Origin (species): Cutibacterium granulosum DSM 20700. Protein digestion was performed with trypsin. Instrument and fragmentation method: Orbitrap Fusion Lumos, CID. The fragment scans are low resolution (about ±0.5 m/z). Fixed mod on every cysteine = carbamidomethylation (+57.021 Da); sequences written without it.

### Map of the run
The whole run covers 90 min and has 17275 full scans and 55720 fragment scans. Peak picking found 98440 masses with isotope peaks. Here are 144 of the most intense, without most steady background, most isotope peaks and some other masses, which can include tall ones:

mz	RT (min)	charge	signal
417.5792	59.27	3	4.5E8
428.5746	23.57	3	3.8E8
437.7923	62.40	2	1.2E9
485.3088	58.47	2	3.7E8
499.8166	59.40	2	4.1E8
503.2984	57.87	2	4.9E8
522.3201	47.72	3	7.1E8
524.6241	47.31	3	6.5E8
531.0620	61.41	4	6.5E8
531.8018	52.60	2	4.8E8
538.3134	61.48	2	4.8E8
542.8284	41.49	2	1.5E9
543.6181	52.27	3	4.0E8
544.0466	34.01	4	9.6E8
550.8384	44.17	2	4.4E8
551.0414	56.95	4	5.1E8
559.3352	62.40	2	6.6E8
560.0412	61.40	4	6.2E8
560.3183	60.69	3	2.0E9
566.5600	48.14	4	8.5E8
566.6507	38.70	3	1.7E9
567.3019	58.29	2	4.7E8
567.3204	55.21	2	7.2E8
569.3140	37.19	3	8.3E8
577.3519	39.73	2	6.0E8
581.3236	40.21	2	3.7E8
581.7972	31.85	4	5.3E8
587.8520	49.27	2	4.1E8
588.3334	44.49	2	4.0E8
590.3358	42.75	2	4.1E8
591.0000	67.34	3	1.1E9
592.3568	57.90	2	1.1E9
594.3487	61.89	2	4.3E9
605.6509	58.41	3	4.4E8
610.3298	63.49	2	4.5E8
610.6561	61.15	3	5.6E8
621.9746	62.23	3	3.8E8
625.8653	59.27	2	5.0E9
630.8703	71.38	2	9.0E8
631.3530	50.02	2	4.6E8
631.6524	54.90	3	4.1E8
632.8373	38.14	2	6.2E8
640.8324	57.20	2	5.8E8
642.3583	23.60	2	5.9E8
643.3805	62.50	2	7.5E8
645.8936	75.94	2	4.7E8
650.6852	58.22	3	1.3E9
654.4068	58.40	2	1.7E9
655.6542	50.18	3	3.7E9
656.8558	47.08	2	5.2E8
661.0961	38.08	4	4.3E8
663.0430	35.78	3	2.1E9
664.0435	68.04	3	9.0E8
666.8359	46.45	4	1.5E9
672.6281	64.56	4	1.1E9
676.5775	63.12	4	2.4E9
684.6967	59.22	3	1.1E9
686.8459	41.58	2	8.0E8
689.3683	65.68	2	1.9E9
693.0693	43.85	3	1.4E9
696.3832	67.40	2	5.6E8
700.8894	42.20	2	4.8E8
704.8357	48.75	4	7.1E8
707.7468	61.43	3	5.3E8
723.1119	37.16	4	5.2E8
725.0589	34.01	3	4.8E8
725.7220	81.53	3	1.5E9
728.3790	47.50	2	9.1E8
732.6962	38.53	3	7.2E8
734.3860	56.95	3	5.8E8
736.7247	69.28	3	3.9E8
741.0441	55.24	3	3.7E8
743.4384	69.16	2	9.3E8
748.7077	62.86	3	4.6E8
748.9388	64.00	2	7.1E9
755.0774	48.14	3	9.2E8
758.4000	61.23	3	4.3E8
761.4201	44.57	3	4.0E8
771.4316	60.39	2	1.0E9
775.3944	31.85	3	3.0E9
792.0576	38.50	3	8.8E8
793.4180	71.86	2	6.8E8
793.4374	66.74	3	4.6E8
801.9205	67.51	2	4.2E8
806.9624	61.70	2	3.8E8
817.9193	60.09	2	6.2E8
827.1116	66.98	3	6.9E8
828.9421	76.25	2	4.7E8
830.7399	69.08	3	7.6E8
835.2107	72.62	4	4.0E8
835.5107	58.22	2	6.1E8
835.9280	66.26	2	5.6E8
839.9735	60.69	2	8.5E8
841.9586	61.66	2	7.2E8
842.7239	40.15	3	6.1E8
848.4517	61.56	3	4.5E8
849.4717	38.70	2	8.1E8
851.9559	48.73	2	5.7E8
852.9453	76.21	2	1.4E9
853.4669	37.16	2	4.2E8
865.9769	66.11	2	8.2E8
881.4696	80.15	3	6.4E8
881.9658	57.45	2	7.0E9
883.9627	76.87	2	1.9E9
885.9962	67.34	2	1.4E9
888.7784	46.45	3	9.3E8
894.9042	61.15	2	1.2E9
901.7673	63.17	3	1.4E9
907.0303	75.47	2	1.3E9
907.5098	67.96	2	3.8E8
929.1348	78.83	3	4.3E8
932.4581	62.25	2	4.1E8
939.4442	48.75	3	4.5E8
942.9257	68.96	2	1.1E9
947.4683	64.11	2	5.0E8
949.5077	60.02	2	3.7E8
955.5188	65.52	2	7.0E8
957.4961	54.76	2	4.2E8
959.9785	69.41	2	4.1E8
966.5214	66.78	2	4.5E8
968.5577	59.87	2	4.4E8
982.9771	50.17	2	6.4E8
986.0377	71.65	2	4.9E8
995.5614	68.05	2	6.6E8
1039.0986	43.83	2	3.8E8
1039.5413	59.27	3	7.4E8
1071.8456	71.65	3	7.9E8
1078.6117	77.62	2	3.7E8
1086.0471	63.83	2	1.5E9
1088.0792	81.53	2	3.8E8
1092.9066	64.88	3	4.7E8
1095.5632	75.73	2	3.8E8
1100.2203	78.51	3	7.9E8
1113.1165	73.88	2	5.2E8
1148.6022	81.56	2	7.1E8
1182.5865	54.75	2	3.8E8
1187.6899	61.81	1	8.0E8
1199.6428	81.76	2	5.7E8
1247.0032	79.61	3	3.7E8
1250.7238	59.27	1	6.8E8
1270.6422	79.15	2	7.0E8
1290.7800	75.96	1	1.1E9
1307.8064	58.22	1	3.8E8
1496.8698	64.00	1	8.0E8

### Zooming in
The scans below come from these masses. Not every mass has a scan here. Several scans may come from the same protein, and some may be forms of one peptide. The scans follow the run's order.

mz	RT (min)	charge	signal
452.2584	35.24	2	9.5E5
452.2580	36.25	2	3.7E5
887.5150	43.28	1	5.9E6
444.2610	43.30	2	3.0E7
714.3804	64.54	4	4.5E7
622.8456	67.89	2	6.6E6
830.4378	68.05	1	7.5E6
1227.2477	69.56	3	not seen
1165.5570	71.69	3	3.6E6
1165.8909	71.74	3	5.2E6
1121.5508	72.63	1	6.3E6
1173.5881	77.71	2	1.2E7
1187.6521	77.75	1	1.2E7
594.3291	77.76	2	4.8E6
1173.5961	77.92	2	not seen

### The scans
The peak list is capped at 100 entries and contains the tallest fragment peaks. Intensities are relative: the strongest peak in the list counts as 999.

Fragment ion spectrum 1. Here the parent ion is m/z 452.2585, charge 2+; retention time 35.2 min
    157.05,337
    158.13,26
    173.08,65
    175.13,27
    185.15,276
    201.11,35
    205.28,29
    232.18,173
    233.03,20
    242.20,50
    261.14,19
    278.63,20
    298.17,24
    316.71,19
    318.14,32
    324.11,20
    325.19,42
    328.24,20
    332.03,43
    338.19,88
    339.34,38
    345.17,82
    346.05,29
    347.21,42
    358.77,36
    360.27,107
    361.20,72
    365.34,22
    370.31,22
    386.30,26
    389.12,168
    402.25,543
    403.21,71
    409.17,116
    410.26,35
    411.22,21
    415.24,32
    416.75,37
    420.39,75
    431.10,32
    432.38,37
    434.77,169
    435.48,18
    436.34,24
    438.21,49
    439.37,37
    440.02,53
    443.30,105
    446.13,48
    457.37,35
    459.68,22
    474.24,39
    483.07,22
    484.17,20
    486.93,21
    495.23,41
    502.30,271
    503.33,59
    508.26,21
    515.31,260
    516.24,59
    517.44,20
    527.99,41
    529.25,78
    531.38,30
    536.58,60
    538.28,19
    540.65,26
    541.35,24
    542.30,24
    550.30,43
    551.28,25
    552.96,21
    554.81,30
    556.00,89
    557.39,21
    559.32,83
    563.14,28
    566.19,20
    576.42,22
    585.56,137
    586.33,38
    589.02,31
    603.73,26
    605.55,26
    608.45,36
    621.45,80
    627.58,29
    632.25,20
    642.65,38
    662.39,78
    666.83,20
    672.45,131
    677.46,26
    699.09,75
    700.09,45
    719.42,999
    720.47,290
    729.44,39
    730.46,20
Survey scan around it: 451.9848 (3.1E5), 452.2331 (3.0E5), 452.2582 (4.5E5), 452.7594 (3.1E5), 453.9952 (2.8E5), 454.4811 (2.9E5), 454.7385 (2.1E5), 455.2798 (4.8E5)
ID: AIGM(ox)IGLGR, probability 0.99
Annotated peaks:
- a2 or y1-H2O, 157.05
- y1, 175.13
- b2, 185.15
- y2, 232.18
- b3, 242.20
- y3, 345.17
- y7²⁺, 360.27
- b4, 389.12
- y4, 402.25
- y4 M+1, 403.21
- precursor-H2O²⁺, 443.30
- b5, 502.30
- b5 M+1, 503.33
- y5, 515.31
- y5 M+1, 516.24
- b6-H2O, 541.35
- b6, 559.32
- y6, 662.39
- b7, 672.45
- y7, 719.42
- y7 M+1, 720.47
- b8, 729.44
- b8 M+1, 730.46

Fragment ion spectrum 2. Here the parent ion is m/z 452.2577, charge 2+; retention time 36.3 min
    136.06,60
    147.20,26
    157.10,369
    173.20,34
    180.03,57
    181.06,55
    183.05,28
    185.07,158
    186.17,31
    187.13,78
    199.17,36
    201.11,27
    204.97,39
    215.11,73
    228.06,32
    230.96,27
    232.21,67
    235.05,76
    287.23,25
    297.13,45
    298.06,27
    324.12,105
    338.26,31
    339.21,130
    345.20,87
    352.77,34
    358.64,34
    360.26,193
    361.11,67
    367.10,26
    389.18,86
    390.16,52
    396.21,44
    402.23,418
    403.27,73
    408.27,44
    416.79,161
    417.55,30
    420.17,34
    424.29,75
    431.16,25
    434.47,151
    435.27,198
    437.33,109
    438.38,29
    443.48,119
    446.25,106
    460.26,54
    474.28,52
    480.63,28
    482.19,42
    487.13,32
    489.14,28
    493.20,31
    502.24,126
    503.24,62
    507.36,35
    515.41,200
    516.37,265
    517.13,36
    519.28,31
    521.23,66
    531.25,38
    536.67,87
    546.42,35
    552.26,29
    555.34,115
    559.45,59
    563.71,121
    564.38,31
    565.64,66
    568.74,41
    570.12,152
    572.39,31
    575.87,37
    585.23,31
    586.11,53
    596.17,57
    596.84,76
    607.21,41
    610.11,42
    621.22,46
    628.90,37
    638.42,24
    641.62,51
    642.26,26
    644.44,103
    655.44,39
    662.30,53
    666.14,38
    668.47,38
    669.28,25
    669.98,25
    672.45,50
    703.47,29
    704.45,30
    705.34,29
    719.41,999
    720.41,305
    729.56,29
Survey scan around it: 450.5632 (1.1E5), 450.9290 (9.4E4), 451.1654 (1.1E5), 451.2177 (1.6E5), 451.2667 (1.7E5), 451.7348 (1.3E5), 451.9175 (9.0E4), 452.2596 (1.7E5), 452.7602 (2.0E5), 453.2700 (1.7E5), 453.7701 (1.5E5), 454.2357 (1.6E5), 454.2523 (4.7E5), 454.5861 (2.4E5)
Same precursor as scan 1. Shared peaks include scan 1's b5, b7, y2, y3, y4, y5, y7 and y7²⁺.
ID: AIGM(ox)IGLGR, probability 0.99
Annotated peaks:
- a2 or y1-H2O, 157.10
- b2, 185.07
- y2-NH3, 215.11
- y2, 232.21
- y3, 345.20
- y7²⁺, 360.26
- b4, 389.18
- y4, 402.23
- y4 M+1, 403.27
- y8²⁺, 416.79
- precursor-H2O²⁺, 443.48
- b5, 502.24
- y5, 515.41
- b7, 672.45
- y7, 719.41
- y7 M+1, 720.41

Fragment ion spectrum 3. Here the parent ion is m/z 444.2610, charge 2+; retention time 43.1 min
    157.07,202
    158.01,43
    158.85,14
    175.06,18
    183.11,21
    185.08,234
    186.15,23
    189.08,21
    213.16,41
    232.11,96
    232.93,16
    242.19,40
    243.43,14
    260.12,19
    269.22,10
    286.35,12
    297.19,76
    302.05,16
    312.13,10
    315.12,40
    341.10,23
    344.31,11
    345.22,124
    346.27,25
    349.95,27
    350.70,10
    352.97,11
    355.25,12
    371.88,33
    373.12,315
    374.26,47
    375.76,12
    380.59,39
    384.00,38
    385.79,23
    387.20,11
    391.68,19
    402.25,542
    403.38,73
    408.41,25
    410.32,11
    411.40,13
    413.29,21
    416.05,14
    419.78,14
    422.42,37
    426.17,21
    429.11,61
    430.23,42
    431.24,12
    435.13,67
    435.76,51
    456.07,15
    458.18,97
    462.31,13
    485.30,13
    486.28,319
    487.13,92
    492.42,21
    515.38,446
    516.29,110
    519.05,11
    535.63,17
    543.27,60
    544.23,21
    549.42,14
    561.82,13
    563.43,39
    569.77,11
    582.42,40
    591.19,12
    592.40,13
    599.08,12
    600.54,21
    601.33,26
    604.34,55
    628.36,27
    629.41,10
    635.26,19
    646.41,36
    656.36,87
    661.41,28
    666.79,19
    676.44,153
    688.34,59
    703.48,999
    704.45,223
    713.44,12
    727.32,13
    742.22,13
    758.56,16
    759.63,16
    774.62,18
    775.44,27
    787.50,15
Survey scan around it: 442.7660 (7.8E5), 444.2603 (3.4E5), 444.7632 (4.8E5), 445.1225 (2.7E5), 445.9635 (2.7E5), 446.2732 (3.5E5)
Against scan 2, this peptide measures about 15.99 Da lighter. The peaks in common include that scan's b2, y2, y3, y4 and y5. Shifted by that mass: that scan's b4 to 373.12, b5 to 486.28, b7 to 656.36, y7 to 703.48.
ID: AIGMIGLGR, probability 0.99
Annotated peaks:
- y1-H2O or a2, 157.07
- b2, 185.08
- y2, 232.11
- b3, 242.19
- y3, 345.22
- b4, 373.12
- b4 M+1, 374.26
- y4, 402.25
- y4 M+1, 403.38
- a5, 458.18
- b5, 486.28
- b5 M+1, 487.13
- y5, 515.38
- y5 M+1, 516.29
- b6, 543.27
- b6 M+1, 544.23
- y6, 646.41
- b7, 656.36
- y7, 703.48
- y7 M+1, 704.45

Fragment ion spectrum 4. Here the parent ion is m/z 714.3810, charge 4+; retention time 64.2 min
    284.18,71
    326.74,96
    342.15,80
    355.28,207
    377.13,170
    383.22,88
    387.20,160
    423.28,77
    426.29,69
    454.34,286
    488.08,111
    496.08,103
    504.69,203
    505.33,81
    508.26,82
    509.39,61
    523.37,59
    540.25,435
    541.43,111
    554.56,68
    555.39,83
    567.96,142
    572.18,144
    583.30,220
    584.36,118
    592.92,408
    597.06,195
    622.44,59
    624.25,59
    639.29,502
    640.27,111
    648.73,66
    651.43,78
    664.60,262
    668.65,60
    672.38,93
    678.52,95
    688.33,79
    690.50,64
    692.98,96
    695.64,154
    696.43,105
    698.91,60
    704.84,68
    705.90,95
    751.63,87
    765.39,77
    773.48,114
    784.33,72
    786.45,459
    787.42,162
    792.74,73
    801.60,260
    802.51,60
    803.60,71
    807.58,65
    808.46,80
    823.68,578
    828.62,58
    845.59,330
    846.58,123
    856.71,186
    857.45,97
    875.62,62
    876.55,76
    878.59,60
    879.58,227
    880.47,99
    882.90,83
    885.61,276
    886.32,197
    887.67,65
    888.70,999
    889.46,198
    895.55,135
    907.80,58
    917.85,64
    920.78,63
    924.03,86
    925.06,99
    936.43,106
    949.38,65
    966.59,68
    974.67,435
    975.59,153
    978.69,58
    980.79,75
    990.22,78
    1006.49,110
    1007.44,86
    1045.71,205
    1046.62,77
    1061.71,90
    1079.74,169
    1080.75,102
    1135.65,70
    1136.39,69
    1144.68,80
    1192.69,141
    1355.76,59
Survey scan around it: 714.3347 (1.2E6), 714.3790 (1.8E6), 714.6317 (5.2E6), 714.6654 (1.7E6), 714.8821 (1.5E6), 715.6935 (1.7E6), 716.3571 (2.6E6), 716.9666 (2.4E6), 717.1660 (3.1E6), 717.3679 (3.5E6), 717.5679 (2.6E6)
ID: TVWPVLQALAPEDGGLVHAGGVGAGHFAK, probability 0.90
Annotated peaks:
- b3, 387.20
- b10²⁺, 540.25
- b5, 583.30
- y19³⁺, 592.92
- y8, 786.45
- y8 M+1, 787.42
- y26³⁺, 823.68
- b8-NH3, 878.59
- y27³⁺, 885.61
- y19²⁺, 888.70
- b8, 895.55
- y20²⁺, 924.03
- b20²⁺, 1006.49
- b10-H2O, 1061.71
- b10, 1079.74
- b10 M+1, 1080.75

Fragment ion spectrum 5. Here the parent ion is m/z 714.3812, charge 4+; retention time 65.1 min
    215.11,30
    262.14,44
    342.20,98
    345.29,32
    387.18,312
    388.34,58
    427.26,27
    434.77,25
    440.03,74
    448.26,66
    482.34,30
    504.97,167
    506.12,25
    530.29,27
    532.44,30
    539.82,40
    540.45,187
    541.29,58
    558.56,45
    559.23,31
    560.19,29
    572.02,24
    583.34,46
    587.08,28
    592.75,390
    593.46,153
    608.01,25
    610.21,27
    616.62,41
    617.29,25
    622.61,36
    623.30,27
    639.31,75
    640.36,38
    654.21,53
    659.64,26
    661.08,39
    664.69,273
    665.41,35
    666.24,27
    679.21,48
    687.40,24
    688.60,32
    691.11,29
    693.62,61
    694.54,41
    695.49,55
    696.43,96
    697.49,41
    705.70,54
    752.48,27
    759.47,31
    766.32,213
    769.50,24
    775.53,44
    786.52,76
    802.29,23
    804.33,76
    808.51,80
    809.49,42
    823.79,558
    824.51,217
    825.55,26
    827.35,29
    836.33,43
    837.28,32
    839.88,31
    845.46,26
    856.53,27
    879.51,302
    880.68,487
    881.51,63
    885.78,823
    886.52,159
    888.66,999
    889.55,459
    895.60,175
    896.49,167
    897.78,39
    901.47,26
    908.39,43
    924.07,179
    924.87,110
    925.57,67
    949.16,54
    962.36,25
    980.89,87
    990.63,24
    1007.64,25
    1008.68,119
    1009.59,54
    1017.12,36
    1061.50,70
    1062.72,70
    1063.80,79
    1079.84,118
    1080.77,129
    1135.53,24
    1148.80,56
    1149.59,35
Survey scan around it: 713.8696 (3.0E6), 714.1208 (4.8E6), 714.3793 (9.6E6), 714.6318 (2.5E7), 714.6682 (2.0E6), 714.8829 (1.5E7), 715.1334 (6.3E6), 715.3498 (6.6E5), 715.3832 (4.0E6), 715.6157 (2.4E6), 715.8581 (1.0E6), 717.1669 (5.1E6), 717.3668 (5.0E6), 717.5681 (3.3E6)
The same precursor as scan 4. Recurring here: scan 4's b8, b10²⁺, y8, y19²⁺, y19³⁺, y20²⁺, y26³⁺ and y27³⁺.
ID: TVWPVLQALAPEDGGLVHAGGVGAGHFAK, probability 0.99
Annotated peaks:
- b3, 387.18
- b3 M+1, 388.34
- b9²⁺, 504.97
- b10²⁺, 540.45
- b5, 583.34
- y19³⁺, 592.75
- y7, 687.40
- b6, 696.43
- b6 M+1, 697.49
- y8-NH3, 769.50
- y17²⁺, 775.53
- y8, 786.52
- y26³⁺, 823.79
- b7 or b16²⁺, 824.51
- y27³⁺, 885.78
- y19²⁺, 888.66
- b8, 895.60
- y20²⁺, 924.07
- y21²⁺, 980.89
- b9-H2O, 990.63
- b9, 1008.68
- b9 M+1, 1009.59
- b10 or y23²⁺, 1079.84

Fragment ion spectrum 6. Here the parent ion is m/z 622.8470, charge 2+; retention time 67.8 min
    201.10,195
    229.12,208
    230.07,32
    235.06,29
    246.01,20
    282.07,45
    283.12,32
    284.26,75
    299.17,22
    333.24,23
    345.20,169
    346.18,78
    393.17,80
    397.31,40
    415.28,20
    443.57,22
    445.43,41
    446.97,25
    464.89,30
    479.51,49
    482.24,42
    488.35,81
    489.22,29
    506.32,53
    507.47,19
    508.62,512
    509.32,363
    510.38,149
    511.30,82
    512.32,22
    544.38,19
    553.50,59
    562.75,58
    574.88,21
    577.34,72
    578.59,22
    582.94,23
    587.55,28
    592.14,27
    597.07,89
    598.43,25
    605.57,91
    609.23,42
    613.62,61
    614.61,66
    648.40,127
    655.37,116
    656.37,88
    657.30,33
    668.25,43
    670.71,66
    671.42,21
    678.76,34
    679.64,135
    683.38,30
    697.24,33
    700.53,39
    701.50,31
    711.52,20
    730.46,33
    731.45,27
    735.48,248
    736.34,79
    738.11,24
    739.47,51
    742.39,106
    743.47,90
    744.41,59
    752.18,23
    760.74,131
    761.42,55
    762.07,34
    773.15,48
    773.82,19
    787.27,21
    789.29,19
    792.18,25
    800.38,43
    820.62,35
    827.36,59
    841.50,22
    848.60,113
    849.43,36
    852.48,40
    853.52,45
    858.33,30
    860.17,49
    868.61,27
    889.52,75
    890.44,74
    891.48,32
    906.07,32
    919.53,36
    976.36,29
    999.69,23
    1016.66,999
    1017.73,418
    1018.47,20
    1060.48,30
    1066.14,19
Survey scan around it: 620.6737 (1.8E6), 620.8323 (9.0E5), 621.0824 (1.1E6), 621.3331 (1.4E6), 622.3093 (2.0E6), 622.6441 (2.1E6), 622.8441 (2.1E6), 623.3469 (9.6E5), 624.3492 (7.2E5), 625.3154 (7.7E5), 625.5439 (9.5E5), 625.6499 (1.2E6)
ID: PMPAISAALFAR, probability 0.99
Annotated peaks:
- a2, 201.10
- b2, 229.12
- y3, 393.17
- b4, 397.31
- y4-H2O, 488.35
- y4-H2O M+1, 489.22
- y4, 506.32
- y4 M+1, 507.47
- y10²⁺, 508.62
- y5, 577.34
- y6, 648.40
- y7, 735.48
- y7 M+1, 736.34
- b8, 739.47
- y8, 848.60
- y8 M+1, 849.43
- b9, 852.48
- y9, 919.53
- y10, 1016.66
- y10 M+1, 1017.73

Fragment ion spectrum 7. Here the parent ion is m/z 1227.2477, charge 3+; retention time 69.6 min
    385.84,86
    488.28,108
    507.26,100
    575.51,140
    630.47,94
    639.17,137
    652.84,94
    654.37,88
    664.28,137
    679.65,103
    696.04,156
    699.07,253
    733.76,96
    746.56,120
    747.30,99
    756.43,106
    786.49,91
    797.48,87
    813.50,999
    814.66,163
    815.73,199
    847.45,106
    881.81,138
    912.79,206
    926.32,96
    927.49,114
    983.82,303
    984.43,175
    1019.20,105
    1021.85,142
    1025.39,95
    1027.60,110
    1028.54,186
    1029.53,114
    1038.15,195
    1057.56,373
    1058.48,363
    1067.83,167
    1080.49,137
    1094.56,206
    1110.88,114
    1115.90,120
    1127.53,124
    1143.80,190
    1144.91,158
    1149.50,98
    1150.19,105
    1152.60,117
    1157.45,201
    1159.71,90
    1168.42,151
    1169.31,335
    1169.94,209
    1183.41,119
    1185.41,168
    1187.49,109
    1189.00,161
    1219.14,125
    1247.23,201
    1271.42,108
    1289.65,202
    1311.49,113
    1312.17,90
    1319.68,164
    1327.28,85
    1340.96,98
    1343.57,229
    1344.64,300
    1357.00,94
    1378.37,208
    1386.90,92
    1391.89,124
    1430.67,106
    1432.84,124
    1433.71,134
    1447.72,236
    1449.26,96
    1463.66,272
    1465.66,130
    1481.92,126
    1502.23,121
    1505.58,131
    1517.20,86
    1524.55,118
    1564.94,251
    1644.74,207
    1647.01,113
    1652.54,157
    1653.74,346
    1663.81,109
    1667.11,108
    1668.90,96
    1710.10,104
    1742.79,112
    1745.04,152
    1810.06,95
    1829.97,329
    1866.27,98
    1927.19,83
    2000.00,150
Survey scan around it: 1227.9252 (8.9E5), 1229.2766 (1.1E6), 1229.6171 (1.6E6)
ID: LAAHGVSYLDCGVSGGVWGETN(deam)GYGIMIGGPQEAVR with an M+1 precursor, probability 0.90
Annotated peaks:
- y13²⁺, 696.04
- y7, 756.43
- y8, 813.50
- y8 M+1, 814.66
- b10, 1027.60
- y10, 1057.56
- y11-H2O, 1152.60
- y23²⁺, 1168.42
- b11, 1187.49
- b26²⁺, 1311.49
- b13, 1343.57
- b14, 1430.67
- b28²⁺, 1433.71
- y14, 1447.72
- b30-H2O²⁺, 1481.92
- y16, 1663.81
- b18, 1829.97

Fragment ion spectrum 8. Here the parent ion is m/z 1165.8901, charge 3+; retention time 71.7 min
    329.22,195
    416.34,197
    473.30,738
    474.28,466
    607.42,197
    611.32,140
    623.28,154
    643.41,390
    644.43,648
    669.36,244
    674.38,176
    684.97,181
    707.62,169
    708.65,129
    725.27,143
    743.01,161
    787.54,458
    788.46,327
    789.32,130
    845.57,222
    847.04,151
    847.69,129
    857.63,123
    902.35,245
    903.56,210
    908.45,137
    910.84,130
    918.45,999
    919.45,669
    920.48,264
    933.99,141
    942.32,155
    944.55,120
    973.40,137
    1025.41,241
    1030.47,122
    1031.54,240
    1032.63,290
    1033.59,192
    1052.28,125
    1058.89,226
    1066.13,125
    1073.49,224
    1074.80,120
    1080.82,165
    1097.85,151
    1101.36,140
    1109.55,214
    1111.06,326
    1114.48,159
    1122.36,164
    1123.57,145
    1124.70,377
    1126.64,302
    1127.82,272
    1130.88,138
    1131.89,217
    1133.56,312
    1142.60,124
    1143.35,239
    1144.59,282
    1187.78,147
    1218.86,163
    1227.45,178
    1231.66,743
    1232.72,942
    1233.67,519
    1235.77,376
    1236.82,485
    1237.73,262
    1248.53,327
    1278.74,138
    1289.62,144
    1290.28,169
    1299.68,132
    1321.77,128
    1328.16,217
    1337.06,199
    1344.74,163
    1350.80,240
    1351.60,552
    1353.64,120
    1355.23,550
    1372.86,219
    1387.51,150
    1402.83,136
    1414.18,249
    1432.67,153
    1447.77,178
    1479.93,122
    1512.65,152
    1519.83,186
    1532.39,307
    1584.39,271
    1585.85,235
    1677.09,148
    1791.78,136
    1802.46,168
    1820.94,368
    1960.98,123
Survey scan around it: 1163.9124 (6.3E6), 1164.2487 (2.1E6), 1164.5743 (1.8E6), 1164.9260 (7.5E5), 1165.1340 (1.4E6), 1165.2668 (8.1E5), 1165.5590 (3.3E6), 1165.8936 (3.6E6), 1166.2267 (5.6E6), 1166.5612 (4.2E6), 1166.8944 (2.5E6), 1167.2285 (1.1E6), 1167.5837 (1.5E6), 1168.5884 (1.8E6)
ID: SKDIETIGYDIDPEVSDVSSIAELCDGLGSGPR with an M+1 precursor, probability 0.99
Annotated peaks:
- y3, 329.22
- y4 or a4, 416.34
- y5, 473.30
- y7, 643.41
- b6, 674.38
- b7, 787.54
- y18²⁺, 910.84
- y9, 918.45
- y9 M+1, 919.45
- y10, 1031.54
- b19²⁺, 1032.63
- y11-H2O, 1142.60
- y12, 1231.66
- b23²⁺, 1232.72
- b11, 1235.77
- y13, 1344.74
- b12, 1350.80
- b13, 1447.77

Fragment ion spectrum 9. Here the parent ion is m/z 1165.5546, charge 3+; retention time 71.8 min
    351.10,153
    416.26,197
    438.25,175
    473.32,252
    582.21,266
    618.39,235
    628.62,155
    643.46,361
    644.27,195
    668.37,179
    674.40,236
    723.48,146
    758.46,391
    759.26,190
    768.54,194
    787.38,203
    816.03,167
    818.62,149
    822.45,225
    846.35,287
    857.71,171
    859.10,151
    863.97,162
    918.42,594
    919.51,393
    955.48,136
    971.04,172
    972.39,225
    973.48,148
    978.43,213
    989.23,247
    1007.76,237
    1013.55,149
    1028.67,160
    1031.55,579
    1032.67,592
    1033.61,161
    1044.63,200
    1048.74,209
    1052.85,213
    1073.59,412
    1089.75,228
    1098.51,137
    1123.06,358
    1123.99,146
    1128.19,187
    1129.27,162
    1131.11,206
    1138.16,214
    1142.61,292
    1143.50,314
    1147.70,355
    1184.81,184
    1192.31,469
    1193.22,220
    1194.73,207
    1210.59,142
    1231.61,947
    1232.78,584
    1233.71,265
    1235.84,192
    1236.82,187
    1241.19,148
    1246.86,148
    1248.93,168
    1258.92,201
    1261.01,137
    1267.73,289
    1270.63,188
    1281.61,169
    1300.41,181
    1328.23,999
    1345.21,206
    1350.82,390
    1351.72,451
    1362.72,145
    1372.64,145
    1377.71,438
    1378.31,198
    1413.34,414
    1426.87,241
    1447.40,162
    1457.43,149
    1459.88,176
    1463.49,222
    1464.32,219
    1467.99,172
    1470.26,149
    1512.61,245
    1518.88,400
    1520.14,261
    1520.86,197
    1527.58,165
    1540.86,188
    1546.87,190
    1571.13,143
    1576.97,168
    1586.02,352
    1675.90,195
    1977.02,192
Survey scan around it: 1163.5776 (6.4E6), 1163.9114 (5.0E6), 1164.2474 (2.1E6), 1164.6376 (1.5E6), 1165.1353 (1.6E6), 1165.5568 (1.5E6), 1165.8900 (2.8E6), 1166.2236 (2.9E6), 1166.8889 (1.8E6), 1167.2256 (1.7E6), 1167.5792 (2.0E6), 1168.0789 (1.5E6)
ID: SKDIETIGYDIDPEVSDVSSIAELCDGLGSGPR, probability 0.99
Annotated peaks:
- y4, 416.26
- y5, 473.32
- b11²⁺, 618.39
- y7, 643.46
- y7 M+1, 644.27
- b6, 674.40
- y8, 758.46
- y8 M+1, 759.26
- b7, 787.38
- y9, 918.42
- y9 M+1, 919.51
- b18²⁺, 989.23
- y10-H2O, 1013.55
- y10, 1031.55
- b19²⁺, 1032.67
- y11-H2O, 1142.61
- y12, 1231.61
- b12, 1350.82
- b26²⁺, 1426.87
- y15, 1518.88
- b15, 1675.90
- b18, 1977.02

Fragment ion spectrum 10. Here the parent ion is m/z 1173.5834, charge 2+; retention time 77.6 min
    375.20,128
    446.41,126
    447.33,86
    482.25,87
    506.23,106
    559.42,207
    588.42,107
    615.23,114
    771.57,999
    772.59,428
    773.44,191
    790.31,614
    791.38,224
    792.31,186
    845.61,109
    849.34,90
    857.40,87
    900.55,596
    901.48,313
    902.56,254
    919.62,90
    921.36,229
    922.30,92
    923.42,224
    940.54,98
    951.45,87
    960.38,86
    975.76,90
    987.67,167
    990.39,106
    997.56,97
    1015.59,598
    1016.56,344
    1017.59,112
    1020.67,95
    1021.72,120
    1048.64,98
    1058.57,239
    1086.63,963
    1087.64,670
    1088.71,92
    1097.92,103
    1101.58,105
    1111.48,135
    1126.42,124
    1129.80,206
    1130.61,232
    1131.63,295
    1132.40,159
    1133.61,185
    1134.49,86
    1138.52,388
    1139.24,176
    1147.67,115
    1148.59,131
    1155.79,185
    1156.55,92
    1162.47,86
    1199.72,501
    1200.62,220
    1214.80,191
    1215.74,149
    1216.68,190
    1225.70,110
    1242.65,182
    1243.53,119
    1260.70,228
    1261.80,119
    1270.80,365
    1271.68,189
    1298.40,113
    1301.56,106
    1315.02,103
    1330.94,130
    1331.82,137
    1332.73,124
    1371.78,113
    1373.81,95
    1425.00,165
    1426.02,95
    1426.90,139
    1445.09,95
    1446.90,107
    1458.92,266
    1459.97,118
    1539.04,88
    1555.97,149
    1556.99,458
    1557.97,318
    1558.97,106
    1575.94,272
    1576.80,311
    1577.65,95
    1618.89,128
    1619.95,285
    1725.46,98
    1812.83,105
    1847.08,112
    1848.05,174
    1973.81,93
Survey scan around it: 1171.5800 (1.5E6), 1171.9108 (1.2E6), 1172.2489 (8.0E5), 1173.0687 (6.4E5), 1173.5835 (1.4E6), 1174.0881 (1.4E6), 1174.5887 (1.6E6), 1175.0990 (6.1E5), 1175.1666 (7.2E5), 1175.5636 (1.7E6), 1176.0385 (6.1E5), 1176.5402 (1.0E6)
ID: SWLLDLCSTALADEPDLASIR, probability 0.99
Annotated peaks:
- y3, 375.20
- y4, 446.41
- y5, 559.42
- y7, 771.57
- y7 M+1, 772.59
- y8, 900.55
- y8 M+1, 901.48
- y9-H2O, 997.56
- y9, 1015.59
- y9 M+1, 1016.56
- a9, 1048.64
- b9-H2O, 1058.57
- y10, 1086.63
- y10 M+1, 1087.64
- b10, 1147.67
- y11, 1199.72
- y11 M+1, 1200.62
- b11-H2O, 1242.65
- b11-H2O M+1, 1243.53
- b11, 1260.70
- b11 M+1, 1261.80
- y12, 1270.80
- y12 M+1, 1271.68
- b12, 1331.82
- b12 M+1, 1332.73
- y13, 1371.78
- b13, 1446.90
- y14, 1458.92
- y14 M+1, 1459.97
- b14, 1575.94
- b14 M+1, 1576.80
- y15, 1618.89
- y17, 1847.08

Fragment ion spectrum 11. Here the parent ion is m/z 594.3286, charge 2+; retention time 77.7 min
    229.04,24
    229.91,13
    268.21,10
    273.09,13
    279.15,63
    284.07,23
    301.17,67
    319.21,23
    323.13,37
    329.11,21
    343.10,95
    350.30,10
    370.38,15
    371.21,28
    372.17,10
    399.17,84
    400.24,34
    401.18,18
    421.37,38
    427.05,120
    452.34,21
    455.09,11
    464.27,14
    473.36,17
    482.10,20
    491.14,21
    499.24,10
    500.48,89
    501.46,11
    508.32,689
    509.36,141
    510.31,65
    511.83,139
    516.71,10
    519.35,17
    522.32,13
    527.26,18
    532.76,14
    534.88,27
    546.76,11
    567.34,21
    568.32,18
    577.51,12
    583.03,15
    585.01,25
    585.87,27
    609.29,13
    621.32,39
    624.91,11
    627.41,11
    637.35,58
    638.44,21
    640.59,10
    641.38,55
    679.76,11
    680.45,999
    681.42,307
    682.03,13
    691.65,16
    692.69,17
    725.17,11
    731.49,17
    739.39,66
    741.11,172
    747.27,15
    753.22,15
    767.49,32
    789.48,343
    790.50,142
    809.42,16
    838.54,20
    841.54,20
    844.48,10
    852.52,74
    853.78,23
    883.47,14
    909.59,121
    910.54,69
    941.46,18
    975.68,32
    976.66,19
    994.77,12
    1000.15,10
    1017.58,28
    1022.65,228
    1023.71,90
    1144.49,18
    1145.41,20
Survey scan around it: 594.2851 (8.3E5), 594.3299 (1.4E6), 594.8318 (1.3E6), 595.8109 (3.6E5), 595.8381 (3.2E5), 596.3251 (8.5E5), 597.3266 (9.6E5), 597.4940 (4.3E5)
ID: AVPMPAISAALF, probability 0.99
Annotated peaks:
- y2, 279.15
- a4, 371.21
- b4, 399.17
- y4, 421.37
- y5, 508.32
- y5 M+1, 509.36
- b6, 567.34
- y6, 621.32
- b7, 680.45
- b7 M+1, 681.42
- a8, 739.39
- b8, 767.49
- y8, 789.48
- y8 M+1, 790.50
- b9, 838.54
- b10, 909.59
- b10 M+1, 910.54
- y10, 1017.58
- b11, 1022.65
- b11 M+1, 1023.71

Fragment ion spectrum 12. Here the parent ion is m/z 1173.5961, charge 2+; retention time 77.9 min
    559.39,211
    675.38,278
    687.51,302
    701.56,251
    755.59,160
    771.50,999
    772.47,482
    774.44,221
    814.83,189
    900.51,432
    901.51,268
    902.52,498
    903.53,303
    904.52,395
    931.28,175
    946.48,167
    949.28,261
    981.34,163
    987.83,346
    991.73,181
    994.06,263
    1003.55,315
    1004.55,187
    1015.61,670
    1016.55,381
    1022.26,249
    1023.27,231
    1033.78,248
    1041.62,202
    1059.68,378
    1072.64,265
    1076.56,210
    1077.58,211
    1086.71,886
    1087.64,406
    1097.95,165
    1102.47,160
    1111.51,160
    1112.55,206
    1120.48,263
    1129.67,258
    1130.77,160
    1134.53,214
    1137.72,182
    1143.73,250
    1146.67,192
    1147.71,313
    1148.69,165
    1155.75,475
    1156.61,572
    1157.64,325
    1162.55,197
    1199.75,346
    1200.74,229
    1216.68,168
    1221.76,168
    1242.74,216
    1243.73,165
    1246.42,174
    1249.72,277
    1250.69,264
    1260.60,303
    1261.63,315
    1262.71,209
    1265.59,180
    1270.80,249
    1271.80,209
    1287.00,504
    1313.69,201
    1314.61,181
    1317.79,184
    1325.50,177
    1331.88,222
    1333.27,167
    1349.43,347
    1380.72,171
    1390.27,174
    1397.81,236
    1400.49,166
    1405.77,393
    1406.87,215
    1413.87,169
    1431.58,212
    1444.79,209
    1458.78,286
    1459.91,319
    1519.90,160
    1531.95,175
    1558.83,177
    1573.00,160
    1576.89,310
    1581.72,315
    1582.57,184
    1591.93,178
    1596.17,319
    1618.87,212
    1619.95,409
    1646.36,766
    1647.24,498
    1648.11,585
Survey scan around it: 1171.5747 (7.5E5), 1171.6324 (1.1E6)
The same precursor as scan 10 and at about the same time. The peaks in common include that scan's y7, y8, y9, y10, y11, y12, y14 and y15.
ID: SWLLDLCSTALADEPDLASIR, probability 0.90
Annotated peaks:
- y5, 559.39
- y7, 771.50
- y7 M+1, 772.47
- y8, 900.51
- y8 M+1, 901.51
- y9, 1015.61
- y9 M+1, 1016.55
- b9, 1076.56
- y10, 1086.71
- y10 M+1, 1087.64
- b10-H2O, 1129.67
- b10-H2O M+1, 1130.77
- b10, 1147.71
- b10 M+1, 1148.69
- y11, 1199.75
- y11 M+1, 1200.74
- b11-H2O, 1242.74
- b11-H2O M+1, 1243.73
- b11, 1260.60
- y12, 1270.80
- y12 M+1, 1271.80
- b12-H2O, 1313.69
- b12-H2O M+1, 1314.61
- b12, 1331.88
- y14, 1458.78
- y14 M+1, 1459.91
- y15, 1618.87

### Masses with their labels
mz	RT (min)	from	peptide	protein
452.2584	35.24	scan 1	AIGM(ox)IGLGR	6-phosphogluconate dehydrogenase (A0A9X5LTU2)
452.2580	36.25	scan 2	AIGM(ox)IGLGR	6-phosphogluconate dehydrogenase (A0A9X5LTU2)
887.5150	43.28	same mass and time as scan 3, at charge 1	AIGMIGLGR	6-phosphogluconate dehydrogenase (A0A9X5LTU2)
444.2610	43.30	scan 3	AIGMIGLGR	6-phosphogluconate dehydrogenase (A0A9X5LTU2)
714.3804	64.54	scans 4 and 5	TVWPVLQALAPEDGGLVHAGGVGAGHFAK	6-phosphogluconate dehydrogenase (A0A9X5LTU2)
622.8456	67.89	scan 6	PMPAISAALFAR	6-phosphogluconate dehydrogenase (A0A9X5LTU2)
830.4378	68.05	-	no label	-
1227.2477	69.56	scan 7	LAAHGVSYLDCGVSGGVWGETN(deam)GYGIMIGGPQEAVR with an M+1 precursor	6-phosphogluconate dehydrogenase (A0A9X5LTU2)
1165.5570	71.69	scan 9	SKDIETIGYDIDPEVSDVSSIAELCDGLGSGPR	6-phosphogluconate dehydrogenase (A0A9X5LTU2)
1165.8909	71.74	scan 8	SKDIETIGYDIDPEVSDVSSIAELCDGLGSGPR with an M+1 precursor	6-phosphogluconate dehydrogenase (A0A9X5LTU2)
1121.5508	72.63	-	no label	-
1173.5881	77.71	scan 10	SWLLDLCSTALADEPDLASIR	6-phosphogluconate dehydrogenase (A0A9X5LTU2)
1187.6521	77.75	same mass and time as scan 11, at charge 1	AVPMPAISAALF	6-phosphogluconate dehydrogenase (A0A9X5LTU2)
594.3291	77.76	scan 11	AVPMPAISAALF	6-phosphogluconate dehydrogenase (A0A9X5LTU2)
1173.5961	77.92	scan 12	SWLLDLCSTALADEPDLASIR	6-phosphogluconate dehydrogenase (A0A9X5LTU2)

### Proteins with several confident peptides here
- Scans 1, 2, 3, 4, 5, 6, 7, 8, 9, 10, 11 and 12: 7 peptides of 6-phosphogluconate dehydrogenase (L860_08305, A0A9X5LTU2). These scans cover residues 2-10, 21-53, 99-163, 208-228 and 248-261 of its 290 residues.